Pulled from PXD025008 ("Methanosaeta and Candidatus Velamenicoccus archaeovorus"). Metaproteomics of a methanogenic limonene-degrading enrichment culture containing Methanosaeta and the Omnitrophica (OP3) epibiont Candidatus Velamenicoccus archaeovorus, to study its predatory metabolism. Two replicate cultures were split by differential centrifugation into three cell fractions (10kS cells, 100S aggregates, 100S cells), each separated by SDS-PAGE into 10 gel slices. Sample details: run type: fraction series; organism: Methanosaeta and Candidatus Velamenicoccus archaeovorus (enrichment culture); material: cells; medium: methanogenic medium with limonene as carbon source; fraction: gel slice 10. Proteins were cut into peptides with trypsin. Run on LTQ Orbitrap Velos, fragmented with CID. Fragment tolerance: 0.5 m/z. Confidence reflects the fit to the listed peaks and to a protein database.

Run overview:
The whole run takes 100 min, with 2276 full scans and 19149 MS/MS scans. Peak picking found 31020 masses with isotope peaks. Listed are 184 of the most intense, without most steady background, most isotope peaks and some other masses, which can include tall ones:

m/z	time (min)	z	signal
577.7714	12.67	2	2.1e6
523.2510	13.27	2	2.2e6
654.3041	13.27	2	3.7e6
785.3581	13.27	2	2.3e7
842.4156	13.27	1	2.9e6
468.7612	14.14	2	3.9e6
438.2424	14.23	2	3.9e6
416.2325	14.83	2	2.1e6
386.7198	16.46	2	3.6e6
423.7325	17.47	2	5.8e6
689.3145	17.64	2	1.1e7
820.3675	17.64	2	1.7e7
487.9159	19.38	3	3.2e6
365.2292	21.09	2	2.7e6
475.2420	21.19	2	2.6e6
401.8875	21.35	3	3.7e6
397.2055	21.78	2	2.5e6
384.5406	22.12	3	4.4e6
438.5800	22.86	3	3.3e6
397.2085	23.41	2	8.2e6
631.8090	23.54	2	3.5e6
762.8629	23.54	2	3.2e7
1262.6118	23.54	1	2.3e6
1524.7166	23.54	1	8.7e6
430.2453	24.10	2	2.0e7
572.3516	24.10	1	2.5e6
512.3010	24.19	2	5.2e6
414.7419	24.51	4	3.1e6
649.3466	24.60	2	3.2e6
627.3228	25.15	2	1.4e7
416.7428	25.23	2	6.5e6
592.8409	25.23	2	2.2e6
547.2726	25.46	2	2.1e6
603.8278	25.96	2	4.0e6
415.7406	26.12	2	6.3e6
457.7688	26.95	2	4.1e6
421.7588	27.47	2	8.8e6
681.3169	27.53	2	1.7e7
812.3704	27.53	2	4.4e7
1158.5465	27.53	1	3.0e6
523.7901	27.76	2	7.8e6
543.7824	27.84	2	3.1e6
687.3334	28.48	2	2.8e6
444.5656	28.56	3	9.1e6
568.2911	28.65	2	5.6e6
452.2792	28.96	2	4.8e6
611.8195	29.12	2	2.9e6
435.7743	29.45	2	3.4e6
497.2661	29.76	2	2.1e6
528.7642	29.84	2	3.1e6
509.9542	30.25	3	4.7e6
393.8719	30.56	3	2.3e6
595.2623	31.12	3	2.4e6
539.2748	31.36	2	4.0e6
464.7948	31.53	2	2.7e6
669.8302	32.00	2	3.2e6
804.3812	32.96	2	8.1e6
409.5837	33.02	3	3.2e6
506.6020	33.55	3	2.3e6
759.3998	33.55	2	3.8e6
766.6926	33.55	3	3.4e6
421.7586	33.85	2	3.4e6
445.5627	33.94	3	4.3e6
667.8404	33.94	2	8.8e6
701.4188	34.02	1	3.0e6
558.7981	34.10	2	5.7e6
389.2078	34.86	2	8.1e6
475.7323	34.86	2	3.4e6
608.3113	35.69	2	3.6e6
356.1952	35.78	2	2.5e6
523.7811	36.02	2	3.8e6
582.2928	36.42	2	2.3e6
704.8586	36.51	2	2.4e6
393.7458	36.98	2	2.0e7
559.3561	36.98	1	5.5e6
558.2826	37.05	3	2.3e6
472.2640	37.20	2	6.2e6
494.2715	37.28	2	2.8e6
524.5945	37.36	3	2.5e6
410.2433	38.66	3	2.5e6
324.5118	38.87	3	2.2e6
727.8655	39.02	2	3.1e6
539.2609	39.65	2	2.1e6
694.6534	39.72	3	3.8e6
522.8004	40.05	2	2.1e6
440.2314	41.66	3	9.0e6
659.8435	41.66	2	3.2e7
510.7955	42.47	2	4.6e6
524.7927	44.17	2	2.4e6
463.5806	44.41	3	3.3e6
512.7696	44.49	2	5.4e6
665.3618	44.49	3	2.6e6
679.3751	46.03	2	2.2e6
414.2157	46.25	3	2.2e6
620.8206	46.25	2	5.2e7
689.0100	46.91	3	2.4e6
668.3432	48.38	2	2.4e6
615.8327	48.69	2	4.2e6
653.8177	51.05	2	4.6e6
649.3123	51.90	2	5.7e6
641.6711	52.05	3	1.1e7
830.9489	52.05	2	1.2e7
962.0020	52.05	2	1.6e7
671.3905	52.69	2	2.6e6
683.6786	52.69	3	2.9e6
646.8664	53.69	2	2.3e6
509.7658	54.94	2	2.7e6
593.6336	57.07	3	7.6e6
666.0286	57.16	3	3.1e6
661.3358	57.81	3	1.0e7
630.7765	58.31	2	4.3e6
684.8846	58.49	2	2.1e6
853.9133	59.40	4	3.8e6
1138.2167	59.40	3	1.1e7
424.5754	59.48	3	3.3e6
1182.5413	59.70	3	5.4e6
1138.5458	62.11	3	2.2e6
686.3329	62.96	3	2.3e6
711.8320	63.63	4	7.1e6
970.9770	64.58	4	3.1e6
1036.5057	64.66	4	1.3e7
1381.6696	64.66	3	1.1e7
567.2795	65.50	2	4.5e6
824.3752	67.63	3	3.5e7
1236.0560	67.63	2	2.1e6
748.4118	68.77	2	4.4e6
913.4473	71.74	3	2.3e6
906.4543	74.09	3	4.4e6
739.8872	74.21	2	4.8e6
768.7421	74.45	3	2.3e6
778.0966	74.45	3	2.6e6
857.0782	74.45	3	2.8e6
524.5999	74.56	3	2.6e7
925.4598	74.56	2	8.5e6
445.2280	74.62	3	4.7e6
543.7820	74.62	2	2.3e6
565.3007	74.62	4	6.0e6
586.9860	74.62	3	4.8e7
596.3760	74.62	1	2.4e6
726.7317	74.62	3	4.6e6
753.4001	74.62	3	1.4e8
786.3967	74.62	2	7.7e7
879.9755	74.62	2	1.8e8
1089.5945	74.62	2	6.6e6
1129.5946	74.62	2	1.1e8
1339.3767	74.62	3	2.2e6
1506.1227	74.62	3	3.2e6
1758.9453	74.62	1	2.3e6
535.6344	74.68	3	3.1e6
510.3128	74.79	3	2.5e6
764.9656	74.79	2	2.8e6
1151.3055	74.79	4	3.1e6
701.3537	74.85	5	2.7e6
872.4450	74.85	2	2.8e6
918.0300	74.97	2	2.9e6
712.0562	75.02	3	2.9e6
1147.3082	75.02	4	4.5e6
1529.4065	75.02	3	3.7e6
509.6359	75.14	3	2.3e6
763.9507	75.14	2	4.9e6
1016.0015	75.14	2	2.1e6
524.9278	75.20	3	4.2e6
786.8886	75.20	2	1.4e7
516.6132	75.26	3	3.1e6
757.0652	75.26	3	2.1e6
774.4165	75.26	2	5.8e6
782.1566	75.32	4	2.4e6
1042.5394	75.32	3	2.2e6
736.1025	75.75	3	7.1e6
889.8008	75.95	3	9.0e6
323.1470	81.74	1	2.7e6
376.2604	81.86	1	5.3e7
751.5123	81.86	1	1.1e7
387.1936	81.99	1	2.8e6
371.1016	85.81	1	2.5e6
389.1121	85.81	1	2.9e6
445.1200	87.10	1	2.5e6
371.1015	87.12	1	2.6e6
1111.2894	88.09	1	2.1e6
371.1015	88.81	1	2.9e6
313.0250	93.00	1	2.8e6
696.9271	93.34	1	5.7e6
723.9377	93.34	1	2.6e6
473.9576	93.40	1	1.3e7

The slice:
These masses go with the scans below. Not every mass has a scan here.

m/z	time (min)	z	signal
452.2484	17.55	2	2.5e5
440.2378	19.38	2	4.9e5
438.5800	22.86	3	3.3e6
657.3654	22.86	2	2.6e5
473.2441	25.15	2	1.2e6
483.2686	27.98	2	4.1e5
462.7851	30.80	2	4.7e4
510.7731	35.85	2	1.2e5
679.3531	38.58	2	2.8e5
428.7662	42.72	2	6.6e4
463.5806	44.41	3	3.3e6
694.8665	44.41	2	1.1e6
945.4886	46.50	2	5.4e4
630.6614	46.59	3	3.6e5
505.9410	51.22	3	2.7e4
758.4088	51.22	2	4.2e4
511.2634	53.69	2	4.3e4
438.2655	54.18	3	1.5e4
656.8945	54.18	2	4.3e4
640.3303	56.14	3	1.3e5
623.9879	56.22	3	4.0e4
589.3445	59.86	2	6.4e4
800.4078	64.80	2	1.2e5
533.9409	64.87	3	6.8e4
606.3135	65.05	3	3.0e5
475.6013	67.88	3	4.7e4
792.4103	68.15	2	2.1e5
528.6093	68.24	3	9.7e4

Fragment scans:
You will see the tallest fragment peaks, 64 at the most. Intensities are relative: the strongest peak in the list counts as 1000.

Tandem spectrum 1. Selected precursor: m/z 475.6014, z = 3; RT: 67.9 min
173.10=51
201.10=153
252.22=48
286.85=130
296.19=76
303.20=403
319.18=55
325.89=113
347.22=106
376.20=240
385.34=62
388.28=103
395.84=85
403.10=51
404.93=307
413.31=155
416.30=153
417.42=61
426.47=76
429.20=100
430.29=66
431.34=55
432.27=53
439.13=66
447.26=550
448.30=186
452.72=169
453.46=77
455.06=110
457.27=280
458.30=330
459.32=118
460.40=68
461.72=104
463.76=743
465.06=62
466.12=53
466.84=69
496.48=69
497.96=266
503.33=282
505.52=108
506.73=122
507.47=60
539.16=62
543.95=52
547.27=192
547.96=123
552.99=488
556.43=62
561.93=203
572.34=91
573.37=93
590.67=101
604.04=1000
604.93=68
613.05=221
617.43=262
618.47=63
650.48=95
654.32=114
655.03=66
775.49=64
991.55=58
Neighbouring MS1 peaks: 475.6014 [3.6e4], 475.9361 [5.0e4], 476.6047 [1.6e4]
Plausible peptides: not identified

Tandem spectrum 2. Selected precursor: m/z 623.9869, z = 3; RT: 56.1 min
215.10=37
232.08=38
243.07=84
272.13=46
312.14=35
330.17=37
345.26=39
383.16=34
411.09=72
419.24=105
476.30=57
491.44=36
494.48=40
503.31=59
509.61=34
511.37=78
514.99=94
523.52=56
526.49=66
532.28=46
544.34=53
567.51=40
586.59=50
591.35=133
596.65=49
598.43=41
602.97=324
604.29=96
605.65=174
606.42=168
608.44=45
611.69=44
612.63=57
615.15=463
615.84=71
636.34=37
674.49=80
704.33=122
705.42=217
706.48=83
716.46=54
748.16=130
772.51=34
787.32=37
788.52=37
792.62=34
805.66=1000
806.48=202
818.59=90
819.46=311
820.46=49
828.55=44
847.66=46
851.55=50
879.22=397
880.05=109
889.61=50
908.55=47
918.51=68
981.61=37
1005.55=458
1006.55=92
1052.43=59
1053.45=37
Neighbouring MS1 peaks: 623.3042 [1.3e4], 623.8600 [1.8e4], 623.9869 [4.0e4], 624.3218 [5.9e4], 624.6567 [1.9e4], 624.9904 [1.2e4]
Plausible peptides: unassigned

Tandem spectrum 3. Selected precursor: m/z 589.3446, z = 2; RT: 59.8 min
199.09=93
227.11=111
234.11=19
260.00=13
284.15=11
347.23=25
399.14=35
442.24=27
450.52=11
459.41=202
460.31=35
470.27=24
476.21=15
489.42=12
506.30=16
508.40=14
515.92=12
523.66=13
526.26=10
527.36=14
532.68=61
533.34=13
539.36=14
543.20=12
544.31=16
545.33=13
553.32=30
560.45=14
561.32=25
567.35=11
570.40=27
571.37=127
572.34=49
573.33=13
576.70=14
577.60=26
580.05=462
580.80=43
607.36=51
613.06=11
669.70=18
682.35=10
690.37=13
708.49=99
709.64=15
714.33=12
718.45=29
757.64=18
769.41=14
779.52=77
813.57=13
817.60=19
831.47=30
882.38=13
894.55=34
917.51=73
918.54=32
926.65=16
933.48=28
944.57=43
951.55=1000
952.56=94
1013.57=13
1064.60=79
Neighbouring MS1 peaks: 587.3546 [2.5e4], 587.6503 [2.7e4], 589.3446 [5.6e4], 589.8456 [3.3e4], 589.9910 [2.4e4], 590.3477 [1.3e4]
Plausible peptides:
#1 ILGDATFLLSK (prob. 99%)
Explained peaks: 199.09 a2, 227.11 b2, 347.23 y3, 399.14 b4, 460.31 y4, 470.27 b5, 553.32 b6-H2O, 571.37 b6, 572.34 b6 13C, 580.05 p-H2O++, 607.36 y5, 708.49 y6, 709.64 y6 13C, 718.45 b7, 779.52 y7, 831.47 b8, 894.55 y8, 933.48 y9-H2O, 944.57 b9, 951.55 y9, 952.56 y9 13C, 1064.60 y10

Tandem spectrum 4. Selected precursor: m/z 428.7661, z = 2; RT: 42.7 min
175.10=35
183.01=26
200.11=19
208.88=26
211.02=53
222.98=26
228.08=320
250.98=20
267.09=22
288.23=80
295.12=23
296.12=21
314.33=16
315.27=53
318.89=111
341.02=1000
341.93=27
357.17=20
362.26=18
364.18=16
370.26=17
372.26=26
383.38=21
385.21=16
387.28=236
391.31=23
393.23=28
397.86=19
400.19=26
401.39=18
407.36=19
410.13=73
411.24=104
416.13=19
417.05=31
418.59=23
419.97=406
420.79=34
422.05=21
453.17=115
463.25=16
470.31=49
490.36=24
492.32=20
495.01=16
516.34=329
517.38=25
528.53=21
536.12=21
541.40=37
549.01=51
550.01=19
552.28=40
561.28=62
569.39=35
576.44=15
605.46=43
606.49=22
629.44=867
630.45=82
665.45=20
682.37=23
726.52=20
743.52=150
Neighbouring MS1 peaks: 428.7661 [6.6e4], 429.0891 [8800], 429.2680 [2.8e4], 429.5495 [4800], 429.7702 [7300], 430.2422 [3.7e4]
Plausible peptides:
#1 INLEVLR (prob. 99%)
Explained peaks: 175.10 y1, 228.08 b2, 288.23 y2, 372.26 y6++, 387.28 y3, 419.97 p-H2O++, 453.17 b4-NH3, 470.31 b4, 516.34 y4, 517.38 y4 13C, 541.40 a5, 552.28 b5-NH3, 569.39 b5, 629.44 y5, 630.45 y5 13C, 665.45 b6-NH3, 682.37 b6, 743.52 y6

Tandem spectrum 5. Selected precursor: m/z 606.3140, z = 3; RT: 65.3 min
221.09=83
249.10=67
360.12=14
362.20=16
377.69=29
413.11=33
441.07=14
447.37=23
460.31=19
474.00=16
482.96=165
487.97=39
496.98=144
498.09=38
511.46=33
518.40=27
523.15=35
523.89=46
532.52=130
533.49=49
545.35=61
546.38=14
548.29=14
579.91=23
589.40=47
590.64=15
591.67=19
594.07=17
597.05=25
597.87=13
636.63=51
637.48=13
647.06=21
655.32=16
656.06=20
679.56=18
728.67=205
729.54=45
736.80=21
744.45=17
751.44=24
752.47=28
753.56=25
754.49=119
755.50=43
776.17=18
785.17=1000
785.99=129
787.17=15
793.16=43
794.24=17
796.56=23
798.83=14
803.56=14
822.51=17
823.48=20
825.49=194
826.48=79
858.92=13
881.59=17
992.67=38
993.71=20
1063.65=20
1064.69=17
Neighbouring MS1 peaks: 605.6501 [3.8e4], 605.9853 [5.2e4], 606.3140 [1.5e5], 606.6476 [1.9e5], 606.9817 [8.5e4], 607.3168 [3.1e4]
Plausible peptides:
#1 TFLYRDPVAFFDTPK (prob. 99%)
Explained peaks: 221.09 a2, 249.10 b2, 447.37 b7++, 487.97 b8-H2O++, 496.98 b8++, 511.46 y9++, 532.52 b9++, 589.40 y5-H2O, 597.05 b10-H2O++, 647.06 y11++, 728.67 y12++, 754.49 y6, 755.50 y6 13C, 785.17 y13++, 796.56 b6, 825.49 y7, 826.48 y7 13C, 992.67 b8, 993.71 b8 13C

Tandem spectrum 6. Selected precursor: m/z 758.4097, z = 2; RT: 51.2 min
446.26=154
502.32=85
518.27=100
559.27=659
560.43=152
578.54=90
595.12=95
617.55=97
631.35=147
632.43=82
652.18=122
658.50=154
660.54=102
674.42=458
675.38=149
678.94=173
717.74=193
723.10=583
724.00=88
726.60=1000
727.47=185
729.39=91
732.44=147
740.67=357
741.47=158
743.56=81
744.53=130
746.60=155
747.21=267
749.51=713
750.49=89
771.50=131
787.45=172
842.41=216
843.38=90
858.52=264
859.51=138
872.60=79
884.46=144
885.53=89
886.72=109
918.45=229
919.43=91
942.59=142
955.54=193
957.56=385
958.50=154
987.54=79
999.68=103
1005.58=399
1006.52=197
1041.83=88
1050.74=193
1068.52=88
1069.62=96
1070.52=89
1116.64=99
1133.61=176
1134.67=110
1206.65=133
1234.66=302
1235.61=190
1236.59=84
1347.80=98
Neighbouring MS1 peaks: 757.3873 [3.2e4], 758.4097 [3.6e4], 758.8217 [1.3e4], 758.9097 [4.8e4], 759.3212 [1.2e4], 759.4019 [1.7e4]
Plausible peptides:
#1 APLTQM(ox)AIDLGLEK (prob. 99%)
Explained peaks: 446.26 y4, 559.27 y5, 560.43 y5 13C, 674.42 y6, 675.38 y6 13C, 723.10 y13++, 729.39 b7, 749.51 p-H2O++, 787.45 y7, 842.41 b8, 843.38 b8 13C, 858.52 y8, 859.51 y8 13C, 957.56 b9, 958.50 b9 13C, 987.54 y9-H2O, 1005.58 y9, 1006.52 y9 13C, 1133.61 y10, 1134.67 y10 13C, 1234.66 y11, 1235.61 y11 13C, 1347.80 y12

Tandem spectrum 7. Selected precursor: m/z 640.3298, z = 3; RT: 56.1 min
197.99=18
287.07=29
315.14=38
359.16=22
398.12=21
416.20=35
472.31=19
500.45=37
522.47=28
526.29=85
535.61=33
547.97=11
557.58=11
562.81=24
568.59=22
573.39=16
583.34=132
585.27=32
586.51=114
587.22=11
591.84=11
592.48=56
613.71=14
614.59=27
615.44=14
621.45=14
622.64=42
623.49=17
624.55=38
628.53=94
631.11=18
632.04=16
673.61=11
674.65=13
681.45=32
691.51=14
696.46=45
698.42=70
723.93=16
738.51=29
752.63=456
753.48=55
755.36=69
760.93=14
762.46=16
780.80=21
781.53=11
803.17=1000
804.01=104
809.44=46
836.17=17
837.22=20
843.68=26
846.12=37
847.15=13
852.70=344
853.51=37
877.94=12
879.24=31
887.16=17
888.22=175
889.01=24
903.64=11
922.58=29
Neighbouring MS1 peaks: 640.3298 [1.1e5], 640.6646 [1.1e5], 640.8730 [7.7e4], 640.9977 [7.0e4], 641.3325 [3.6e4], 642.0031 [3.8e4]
Plausible peptides:
#1 GSAVTPDNLFDEGLIKDK (prob. 90%)
Explained peaks: 315.14 b4, 398.12 b5-H2O, 416.20 b5, 586.51 y16-H2O+++, 628.53 b7, 752.63 y13++, 803.17 y14++, 852.70 y15++, 888.22 y16++

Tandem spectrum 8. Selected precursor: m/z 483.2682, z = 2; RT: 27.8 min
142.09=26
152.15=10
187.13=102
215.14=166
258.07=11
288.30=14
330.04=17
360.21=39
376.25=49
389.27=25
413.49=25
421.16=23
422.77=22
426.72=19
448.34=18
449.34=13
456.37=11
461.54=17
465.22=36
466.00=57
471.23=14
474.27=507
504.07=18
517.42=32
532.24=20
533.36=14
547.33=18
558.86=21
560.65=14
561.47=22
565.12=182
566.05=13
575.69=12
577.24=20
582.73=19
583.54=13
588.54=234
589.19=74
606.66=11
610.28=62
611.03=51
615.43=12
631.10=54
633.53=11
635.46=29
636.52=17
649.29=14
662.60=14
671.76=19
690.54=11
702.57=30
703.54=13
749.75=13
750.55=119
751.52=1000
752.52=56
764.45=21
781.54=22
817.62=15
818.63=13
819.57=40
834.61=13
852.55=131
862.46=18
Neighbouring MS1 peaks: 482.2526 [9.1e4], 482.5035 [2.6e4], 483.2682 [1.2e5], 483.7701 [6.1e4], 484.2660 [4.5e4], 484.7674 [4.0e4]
Plausible peptides:
#1 ITYAQLEK (prob. 99%)
Explained peaks: 187.13 a2, 215.14 b2, 360.21 b3-H2O, 376.25 y6++, 389.27 y3, 474.27 p-H2O++, 517.42 y4, 588.54 y5, 751.52 y6, 752.52 y6 13C, 819.57 b7, 852.55 y7

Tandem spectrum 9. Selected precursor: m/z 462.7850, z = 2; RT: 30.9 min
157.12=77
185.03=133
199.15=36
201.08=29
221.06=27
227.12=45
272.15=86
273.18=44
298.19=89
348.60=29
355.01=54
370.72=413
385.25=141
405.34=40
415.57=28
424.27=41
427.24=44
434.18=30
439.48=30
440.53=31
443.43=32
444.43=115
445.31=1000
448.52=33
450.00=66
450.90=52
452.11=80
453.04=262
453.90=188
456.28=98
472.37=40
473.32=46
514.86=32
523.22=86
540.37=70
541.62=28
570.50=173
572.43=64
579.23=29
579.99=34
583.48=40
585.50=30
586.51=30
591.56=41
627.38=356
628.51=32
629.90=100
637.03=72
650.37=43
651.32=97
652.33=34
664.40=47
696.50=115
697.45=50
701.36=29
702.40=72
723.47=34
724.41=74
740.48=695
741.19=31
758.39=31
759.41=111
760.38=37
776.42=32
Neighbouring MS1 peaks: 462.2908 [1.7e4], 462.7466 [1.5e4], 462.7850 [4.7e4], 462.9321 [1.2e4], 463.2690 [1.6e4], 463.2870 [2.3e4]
Plausible peptides:
#1 AILGNAPIR (prob. 99%)
Explained peaks: 185.03 b2, 298.19 b3, 370.72 y7++, 385.25 y3, 456.28 y4, 523.22 b6-NH3, 540.37 b6, 570.50 y5, 627.38 y6, 628.51 y6 13C, 740.48 y7

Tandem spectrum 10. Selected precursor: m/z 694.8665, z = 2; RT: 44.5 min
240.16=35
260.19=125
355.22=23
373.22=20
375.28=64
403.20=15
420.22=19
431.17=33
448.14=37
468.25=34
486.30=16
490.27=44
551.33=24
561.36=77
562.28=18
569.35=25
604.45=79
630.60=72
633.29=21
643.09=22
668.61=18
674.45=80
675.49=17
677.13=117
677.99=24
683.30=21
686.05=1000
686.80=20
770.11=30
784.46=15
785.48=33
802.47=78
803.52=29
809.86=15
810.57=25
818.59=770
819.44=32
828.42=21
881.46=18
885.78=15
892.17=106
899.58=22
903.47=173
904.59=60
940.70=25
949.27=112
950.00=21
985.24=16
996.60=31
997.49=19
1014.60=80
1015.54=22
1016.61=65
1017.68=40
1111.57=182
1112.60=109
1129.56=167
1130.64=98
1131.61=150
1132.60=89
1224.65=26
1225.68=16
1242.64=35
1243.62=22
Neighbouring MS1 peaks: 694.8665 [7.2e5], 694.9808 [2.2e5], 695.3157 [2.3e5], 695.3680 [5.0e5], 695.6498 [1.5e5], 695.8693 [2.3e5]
Plausible peptides:
#1 EKDLTQLADDIK (prob. 99%)
Explained peaks: 240.16 b2-H2O, 260.19 y2, 355.22 b3-H2O, 373.22 b3, 375.28 y3, 468.25 b4-H2O, 486.30 b4, 490.27 y4, 561.36 y5, 562.28 y5 13C, 569.35 b5-H2O, 674.45 y6, 675.49 y6 13C, 686.05 p-H2O++, 784.46 y7-H2O, 785.48 y7-NH3, 802.47 y7, 803.52 y7 13C, 810.57 b7-H2O, 828.42 b7, 881.46 b8-H2O, 899.58 b8, 903.47 y8, 904.59 y8 13C, 996.60 b9-H2O, 1014.60 b9, 1015.54 b9 13C, 1016.61 y9, 1017.68 y9 13C, 1111.57 b10-H2O, 1112.60 b10-H2O 13C, 1129.56 b10, 1130.64 b10 13C, 1131.61 y10, 1132.60 y10 13C, 1224.65 b11-H2O, 1242.64 b11, 1243.62 b11 13C

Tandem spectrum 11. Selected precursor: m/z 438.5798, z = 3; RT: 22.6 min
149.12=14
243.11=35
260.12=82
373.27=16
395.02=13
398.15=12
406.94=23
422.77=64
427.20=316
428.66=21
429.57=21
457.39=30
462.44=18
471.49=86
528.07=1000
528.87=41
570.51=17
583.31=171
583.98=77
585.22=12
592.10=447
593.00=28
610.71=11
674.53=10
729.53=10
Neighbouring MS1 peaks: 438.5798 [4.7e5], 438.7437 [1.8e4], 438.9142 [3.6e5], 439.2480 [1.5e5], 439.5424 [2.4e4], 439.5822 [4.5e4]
Plausible peptides:
#1 MQLEQVKPAAAK (prob. 99%)
Explained peaks: 243.11 b2-NH3, 260.12 b2, 406.94 y8++, 457.39 y5, 471.49 y9++, 528.07 y10++, 583.31 y11-H2O++ or y11-NH3++, 592.10 y11++

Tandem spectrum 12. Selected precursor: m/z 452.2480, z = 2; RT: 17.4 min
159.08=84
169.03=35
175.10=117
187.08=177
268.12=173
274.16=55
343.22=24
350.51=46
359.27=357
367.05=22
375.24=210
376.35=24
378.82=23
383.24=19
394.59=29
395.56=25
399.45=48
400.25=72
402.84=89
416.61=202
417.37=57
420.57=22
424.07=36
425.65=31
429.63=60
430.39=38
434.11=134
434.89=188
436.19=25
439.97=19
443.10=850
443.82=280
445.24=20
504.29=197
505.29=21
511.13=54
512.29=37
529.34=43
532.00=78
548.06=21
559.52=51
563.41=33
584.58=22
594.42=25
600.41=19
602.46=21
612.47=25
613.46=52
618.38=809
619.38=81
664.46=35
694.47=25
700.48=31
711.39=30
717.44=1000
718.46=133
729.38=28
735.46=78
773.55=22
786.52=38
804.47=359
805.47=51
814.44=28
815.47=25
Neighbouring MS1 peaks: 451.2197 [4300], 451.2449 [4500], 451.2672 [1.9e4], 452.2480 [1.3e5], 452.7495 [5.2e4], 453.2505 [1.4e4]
Plausible peptides:
#1 VSVNETVR (prob. 99%)
Explained peaks: 159.08 a2, 169.03 b2-H2O, 175.10 y1, 187.08 b2, 268.12 b3-H2O, 274.16 y2, 359.27 y6++, 375.24 y3, 376.35 y3 13C, 383.24 b4-NH3, 400.25 b4, 402.84 y7++, 443.10 p-H2O++, 504.29 y4, 505.29 y4 13C, 529.34 b5, 600.41 y5-H2O, 618.38 y5, 619.38 y5 13C, 711.39 b7-H2O, 717.44 y6, 718.46 y6 13C, 729.38 b7, 804.47 y7, 805.47 y7 13C

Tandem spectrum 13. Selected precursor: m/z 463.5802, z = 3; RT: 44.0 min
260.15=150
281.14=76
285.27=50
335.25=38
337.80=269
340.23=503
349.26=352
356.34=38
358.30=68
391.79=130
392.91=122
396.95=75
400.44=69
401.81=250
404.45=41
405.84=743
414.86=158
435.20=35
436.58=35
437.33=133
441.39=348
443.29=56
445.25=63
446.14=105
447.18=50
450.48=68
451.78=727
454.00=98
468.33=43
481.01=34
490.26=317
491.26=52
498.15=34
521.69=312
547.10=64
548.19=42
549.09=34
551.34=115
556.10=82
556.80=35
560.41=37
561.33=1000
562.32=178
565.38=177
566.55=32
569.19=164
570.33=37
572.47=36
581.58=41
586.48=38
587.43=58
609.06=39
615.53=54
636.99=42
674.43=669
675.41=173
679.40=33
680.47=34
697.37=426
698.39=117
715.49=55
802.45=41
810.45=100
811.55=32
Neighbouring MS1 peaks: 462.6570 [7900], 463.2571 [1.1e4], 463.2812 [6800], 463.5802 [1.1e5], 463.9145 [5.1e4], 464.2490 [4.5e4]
The same neutral mass as scan 10, in a different charge state and at about the same time. The peaks in common include that scan's y2, y4, y5, y6 and y7.
Plausible peptides:
#1 EKDLTQLADDIK (prob. 99%)
Explained peaks: 260.15 y2, 337.80 y6++, 349.26 b6-H2O++, 401.81 y7++, 405.84 b7-H2O++, 414.86 b7++, 441.39 b8-H2O++, 490.26 y4, 491.26 y4 13C, 561.33 y5, 562.32 y5 13C, 565.38 b10++, 569.19 b5-H2O, 587.43 b5, 674.43 y6, 675.41 y6 13C, 715.49 b6, 802.45 y7, 810.45 b7-H2O, 811.55 b7-H2O 13C

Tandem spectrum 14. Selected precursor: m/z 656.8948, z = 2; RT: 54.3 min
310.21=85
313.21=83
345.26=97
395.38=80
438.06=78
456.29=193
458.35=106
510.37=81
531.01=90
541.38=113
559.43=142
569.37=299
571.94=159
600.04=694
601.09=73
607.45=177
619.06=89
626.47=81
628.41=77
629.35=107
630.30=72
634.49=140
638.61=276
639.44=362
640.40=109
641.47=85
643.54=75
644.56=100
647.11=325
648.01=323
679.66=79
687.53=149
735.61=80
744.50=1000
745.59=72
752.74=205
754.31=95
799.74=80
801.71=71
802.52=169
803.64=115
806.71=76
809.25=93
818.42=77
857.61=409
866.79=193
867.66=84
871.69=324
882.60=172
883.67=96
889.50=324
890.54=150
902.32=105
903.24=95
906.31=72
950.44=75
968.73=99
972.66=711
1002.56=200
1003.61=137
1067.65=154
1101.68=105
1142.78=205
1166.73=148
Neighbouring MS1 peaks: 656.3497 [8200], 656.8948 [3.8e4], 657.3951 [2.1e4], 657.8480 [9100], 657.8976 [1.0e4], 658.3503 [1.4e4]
Plausible peptides:
#1 VAGLDIGQTLVVK (prob. 99%)
Explained peaks: 313.21 a4, 345.26 y3, 456.29 b5, 458.35 y4, 541.38 y5-H2O or a6, 559.43 y5, 569.37 b6, 571.94 y11++, 607.45 y12++, 626.47 b7, 687.53 y6, 744.50 y7, 745.59 y7 13C, 754.31 b8, 857.61 y8, 950.44 b10-H2O, 968.73 b10, 972.66 y9, 1067.65 b11, 1142.78 y11, 1166.73 b12

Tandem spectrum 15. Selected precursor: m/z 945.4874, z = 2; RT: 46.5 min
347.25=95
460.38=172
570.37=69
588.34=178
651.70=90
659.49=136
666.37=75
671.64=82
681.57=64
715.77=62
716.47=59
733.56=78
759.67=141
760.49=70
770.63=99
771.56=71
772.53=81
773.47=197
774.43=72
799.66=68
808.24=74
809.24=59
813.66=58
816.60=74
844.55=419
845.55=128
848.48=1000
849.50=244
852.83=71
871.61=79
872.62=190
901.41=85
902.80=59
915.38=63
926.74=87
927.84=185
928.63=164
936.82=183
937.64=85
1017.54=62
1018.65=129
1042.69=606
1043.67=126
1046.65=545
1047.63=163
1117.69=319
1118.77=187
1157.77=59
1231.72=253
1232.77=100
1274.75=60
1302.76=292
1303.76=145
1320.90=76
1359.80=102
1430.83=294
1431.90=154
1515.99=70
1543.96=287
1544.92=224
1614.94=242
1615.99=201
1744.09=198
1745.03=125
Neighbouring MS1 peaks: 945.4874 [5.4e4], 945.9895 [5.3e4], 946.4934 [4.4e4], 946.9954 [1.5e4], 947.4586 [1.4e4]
Plausible peptides:
#1 GRELNYDVVANAGALAEK (prob. 99%)
Explained peaks: 347.25 y3, 460.38 y4, 588.34 y6, 659.49 y7, 716.47 b6-NH3, 733.56 b6, 772.53 b15++, 773.47 y8, 808.24 b16++, 844.55 y9, 845.55 y9 13C, 848.48 b7, 849.50 b7 13C, 872.62 b17++, 936.82 p-H2O++, 1018.65 a9, 1042.69 y11, 1043.67 y11 13C, 1046.65 b9, 1047.63 b9 13C, 1117.69 b10, 1118.77 b10 13C, 1157.77 y12, 1231.72 b11, 1232.77 b11 13C, 1274.75 a12, 1302.76 b12, 1320.90 y13, 1359.80 b13, 1430.83 b14, 1431.90 b14 13C, 1515.99 a15, 1543.96 b15, 1544.92 b15 13C, 1614.94 b16, 1615.99 b16 13C, 1744.09 b17, 1745.03 b17 13C

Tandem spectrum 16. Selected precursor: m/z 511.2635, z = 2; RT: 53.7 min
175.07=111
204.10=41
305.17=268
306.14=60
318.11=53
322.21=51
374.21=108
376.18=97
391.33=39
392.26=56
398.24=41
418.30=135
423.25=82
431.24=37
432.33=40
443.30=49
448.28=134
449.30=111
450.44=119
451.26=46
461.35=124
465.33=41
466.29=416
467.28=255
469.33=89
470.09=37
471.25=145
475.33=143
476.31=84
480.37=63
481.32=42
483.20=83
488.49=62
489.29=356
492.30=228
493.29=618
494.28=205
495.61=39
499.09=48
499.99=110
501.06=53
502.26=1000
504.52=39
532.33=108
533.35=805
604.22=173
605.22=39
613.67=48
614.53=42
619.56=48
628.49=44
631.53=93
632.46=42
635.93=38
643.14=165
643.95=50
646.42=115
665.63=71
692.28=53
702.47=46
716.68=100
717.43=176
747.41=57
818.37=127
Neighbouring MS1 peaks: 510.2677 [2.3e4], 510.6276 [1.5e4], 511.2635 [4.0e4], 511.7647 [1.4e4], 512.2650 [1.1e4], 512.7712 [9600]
Plausible peptides:
#1 (pyro)-QYTIDLTGK (prob. 99%)
Explained peaks: 204.10 y2, 305.17 y3, 374.21 y7++, 376.18 b3, 418.30 y4, 471.25 b4-H2O, 489.29 b4, 502.26 p-H2O++, 533.35 y5, 604.22 b5, 605.22 b5 13C, 628.49 y6-H2O, 646.42 y6, 717.43 b6, 747.41 y7, 818.37 b7

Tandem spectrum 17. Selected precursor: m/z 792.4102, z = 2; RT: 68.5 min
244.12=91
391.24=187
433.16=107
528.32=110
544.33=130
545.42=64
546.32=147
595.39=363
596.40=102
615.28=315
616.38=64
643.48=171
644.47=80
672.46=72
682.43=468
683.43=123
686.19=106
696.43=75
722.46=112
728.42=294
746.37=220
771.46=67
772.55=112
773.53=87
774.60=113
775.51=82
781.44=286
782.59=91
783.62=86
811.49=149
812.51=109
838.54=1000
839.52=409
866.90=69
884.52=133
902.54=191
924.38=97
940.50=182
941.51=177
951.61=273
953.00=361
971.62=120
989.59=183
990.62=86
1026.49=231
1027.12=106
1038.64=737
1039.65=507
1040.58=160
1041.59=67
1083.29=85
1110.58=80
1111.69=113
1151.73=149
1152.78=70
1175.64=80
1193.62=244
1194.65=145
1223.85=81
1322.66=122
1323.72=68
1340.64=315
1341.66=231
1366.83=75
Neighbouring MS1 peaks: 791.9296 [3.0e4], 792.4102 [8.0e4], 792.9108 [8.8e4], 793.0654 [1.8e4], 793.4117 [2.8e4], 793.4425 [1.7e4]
Plausible peptides:
#1 MTEAISLGVSGFFPK (prob. 99%)
Explained peaks: 244.12 y2, 391.24 y3 or y7++, 433.16 b4, 528.32 b5-H2O, 546.32 b5, 595.39 y5, 596.40 y5 13C, 615.28 b6-H2O, 682.43 y6, 683.43 y6 13C, 728.42 b7-H2O, 746.37 b7, 781.44 y7, 782.59 y7 13C, 838.54 y8, 839.52 y8 13C, 884.52 b9-H2O, 902.54 b9, 951.61 y9, 971.62 b10-H2O, 989.59 b10, 990.62 b10 13C, 1038.64 y10, 1039.65 y10 13C, 1151.73 y11, 1152.78 y11 13C, 1175.64 b12-H2O, 1193.62 b12, 1194.65 b12 13C, 1322.66 b13-H2O, 1340.64 b13, 1341.66 b13 13C

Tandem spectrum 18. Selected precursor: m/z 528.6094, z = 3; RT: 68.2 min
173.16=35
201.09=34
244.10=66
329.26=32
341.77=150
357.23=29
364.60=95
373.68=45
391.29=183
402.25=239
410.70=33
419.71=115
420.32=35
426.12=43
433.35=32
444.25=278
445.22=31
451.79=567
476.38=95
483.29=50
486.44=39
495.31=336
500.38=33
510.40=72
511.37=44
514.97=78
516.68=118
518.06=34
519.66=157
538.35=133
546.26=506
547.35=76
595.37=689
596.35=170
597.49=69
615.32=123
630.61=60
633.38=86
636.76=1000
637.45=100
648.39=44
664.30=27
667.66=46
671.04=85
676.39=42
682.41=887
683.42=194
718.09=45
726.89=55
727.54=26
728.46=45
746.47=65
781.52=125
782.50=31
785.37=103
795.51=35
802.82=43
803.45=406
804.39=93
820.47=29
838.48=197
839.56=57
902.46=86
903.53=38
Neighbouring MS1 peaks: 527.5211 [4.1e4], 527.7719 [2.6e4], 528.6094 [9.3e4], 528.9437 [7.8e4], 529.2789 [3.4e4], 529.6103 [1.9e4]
The same neutral mass as scan 17, in a different charge state and at about the same time. Shared peaks include scan 17's b4, b5, b7, b9, y5, y6, y7 and y8.
Plausible peptides:
#1 MTEAISLGVSGFFPK (prob. 99%)
Explained peaks: 341.77 y6++, 391.29 y3, 402.25 b8++, 419.71 y8++, 433.35 b4, 451.79 b9++, 476.38 y9++, 495.31 b10++, 519.66 y10++, 538.35 y4, 546.26 b5, 547.35 b5 13C, 595.37 y5, 596.35 y5 13C, 615.32 b6-H2O, 633.38 b6, 671.04 b13++, 676.39 y13++, 682.41 y6, 683.42 y6 13C, 726.89 y14++, 746.47 b7, 781.52 y7, 782.50 y7 13C, 803.45 b8, 804.39 b8 13C, 820.47 y8-H2O, 838.48 y8, 839.56 y8 13C, 902.46 b9, 903.53 b9 13C

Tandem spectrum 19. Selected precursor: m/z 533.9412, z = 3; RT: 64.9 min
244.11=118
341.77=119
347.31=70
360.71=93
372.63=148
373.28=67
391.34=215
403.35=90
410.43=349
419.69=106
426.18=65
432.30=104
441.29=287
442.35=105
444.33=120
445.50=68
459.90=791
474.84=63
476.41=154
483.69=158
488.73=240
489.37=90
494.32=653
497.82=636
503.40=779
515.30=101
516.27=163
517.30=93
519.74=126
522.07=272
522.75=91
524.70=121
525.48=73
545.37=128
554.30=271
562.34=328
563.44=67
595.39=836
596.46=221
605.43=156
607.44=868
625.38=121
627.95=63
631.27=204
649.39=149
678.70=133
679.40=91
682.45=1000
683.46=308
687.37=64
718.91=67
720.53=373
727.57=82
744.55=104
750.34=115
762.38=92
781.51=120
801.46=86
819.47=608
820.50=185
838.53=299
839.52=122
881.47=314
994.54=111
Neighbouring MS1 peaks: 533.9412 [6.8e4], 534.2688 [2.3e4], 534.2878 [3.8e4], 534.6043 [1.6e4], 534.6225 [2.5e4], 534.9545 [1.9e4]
Compared with scan 18, this peptide measures about 16.00 Da heavier. Recurring here: scan 18's y3, y5, y6, y6++, y7, y8 and y9++. Moved by the same mass, divided by the ion's charge: scan 18's b5 to 562.34, b6 to 649.39, b7 to 762.38, b8 to 819.47, b8++ to 410.43.
Plausible peptides:
#1 M(ox)TEAISLGVSGFFPK (prob. 99%)
Explained peaks: 244.11 y2, 341.77 y6++, 391.34 y3, 410.43 b8++, 459.90 b9++, 476.41 y9++, 494.32 b10-H2O++, 503.40 b10++, 562.34 b5, 563.44 b5 13C, 595.39 y5, 596.46 y5 13C, 605.43 b12++, 649.39 b6, 682.45 y6, 683.46 y6 13C, 762.38 b7, 781.51 y7, 801.46 b8-H2O, 819.47 b8, 820.50 b8 13C, 838.53 y8, 839.52 y8 13C

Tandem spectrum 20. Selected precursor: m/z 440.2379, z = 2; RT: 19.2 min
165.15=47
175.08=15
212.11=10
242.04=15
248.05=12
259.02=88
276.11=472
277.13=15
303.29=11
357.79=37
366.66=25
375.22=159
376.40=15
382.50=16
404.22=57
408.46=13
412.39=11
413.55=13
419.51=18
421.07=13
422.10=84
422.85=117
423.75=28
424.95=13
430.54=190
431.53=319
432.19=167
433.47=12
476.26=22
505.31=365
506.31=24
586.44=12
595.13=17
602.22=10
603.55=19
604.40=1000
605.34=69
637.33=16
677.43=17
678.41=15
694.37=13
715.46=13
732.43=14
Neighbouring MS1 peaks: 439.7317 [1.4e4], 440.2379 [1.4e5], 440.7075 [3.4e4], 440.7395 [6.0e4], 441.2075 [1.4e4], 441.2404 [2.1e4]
Plausible peptides:
#1 FQVTTQR (prob. 99%)
Explained peaks: 259.02 b2-NH3, 276.11 b2, 357.79 y6-H2O++, 366.66 y6++, 375.22 b3, 376.40 b3 13C, 404.22 y3, 431.53 p-H2O++, 432.19 p-NH3++, 476.26 b4, 505.31 y4, 506.31 y4 13C, 604.40 y5, 605.34 y5 13C

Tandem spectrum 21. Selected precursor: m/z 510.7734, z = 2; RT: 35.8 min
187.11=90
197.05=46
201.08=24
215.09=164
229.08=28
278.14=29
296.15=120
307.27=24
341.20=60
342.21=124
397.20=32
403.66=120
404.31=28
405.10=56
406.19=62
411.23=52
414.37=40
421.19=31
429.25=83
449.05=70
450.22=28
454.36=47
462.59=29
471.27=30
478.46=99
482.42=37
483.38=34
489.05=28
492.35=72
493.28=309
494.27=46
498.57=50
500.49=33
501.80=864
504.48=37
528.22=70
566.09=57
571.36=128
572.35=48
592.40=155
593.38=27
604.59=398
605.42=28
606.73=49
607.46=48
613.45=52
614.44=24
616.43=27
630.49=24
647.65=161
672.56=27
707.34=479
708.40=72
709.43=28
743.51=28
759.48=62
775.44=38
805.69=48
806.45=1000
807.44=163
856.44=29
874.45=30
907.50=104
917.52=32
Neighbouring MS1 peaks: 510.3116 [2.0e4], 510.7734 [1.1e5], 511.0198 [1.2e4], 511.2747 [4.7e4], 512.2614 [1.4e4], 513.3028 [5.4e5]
Plausible peptides:
#1 LTVDVSQMK (prob. 99%)
Explained peaks: 187.11 a2, 197.05 b2-H2O, 215.09 b2, 278.14 y2, 296.15 b3-H2O, 403.66 y7++, 406.19 y3, 411.23 b4-H2O, 429.25 b4, 493.28 y4, 494.27 y4 13C, 501.80 p-H2O++, 592.40 y5, 593.38 y5 13C, 707.34 y6, 708.40 y6 13C, 743.51 b7, 806.45 y7, 807.44 y7 13C, 856.44 b8-H2O, 874.45 b8, 907.50 y8

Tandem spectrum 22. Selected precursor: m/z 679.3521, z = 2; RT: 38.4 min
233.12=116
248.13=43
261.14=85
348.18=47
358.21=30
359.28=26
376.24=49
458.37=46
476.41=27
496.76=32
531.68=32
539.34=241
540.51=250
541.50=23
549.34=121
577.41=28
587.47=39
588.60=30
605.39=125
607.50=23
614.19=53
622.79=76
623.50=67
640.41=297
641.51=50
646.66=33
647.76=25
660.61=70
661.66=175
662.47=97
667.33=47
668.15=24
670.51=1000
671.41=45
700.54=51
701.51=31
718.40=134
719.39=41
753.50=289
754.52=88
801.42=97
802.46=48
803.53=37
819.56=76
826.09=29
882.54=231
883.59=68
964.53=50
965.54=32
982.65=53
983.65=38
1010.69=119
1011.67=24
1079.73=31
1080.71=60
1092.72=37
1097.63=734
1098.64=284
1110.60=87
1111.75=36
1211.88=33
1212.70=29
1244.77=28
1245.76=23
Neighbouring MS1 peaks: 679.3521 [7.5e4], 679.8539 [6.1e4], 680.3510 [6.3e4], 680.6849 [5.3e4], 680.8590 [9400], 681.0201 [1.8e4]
Plausible peptides:
#1 IFSQELTYQTK (prob. 99%)
Explained peaks: 233.12 a2, 248.13 y2, 261.14 b2, 348.18 b3, 358.21 y3-H2O, 376.24 y3, 458.37 b4-H2O, 476.41 b4, 539.34 y4, 540.51 y9-H2O++, 549.34 y9++, 577.41 a5, 587.47 b5-H2O, 605.39 b5, 640.41 y5, 641.51 y5 13C, 670.51 p-H2O++, 700.54 b6-H2O, 718.40 b6, 719.39 b6 13C, 753.50 y6, 754.52 y6 13C, 801.42 b7-H2O, 819.56 b7, 882.54 y7, 883.59 y7 13C, 964.53 b8-H2O, 982.65 b8, 983.65 b8 13C, 1010.69 y8, 1011.67 y8 13C, 1092.72 b9-H2O, 1097.63 y9, 1098.64 y9 13C, 1110.60 b9, 1111.75 b9 13C, 1244.77 y10, 1245.76 y10 13C

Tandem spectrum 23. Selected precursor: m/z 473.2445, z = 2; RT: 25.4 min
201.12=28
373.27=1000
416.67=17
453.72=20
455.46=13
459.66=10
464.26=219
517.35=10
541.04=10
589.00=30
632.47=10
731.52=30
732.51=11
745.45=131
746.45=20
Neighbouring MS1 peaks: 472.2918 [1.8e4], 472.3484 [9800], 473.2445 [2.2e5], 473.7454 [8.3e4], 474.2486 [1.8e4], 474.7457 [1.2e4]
Plausible peptides:
#1 LSPMENVR (prob. 90%)
Explained peaks: 201.12 b2, 373.27 y6++, 464.26 p-H2O++, 745.45 y6, 746.45 y6 13C

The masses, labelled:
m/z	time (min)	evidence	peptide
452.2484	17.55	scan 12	VSVNETVR
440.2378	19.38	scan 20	FQVTTQR
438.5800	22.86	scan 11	MQLEQVKPAAAK
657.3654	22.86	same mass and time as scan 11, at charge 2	MQLEQVKPAAAK
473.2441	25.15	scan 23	LSPMENVR
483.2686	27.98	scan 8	ITYAQLEK
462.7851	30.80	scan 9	AILGNAPIR
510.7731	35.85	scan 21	LTVDVSQMK
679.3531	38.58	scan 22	IFSQELTYQTK
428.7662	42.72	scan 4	INLEVLR
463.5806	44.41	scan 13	EKDLTQLADDIK
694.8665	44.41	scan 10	EKDLTQLADDIK
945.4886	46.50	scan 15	GRELNYDVVANAGALAEK
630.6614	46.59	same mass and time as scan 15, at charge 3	GRELNYDVVANAGALAEK
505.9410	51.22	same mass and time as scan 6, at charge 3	APLTQM(ox)AIDLGLEK
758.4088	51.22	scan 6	APLTQM(ox)AIDLGLEK
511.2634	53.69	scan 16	(pyro)-QYTIDLTGK
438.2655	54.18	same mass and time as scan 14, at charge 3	VAGLDIGQTLVVK
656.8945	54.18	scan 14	VAGLDIGQTLVVK
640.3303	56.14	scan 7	GSAVTPDNLFDEGLIKDK
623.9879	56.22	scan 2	unknown
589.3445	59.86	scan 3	ILGDATFLLSK
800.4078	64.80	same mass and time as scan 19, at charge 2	M(ox)TEAISLGVSGFFPK
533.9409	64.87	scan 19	M(ox)TEAISLGVSGFFPK
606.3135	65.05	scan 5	TFLYRDPVAFFDTPK
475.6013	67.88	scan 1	unknown
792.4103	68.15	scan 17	MTEAISLGVSGFFPK
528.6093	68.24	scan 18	MTEAISLGVSGFFPK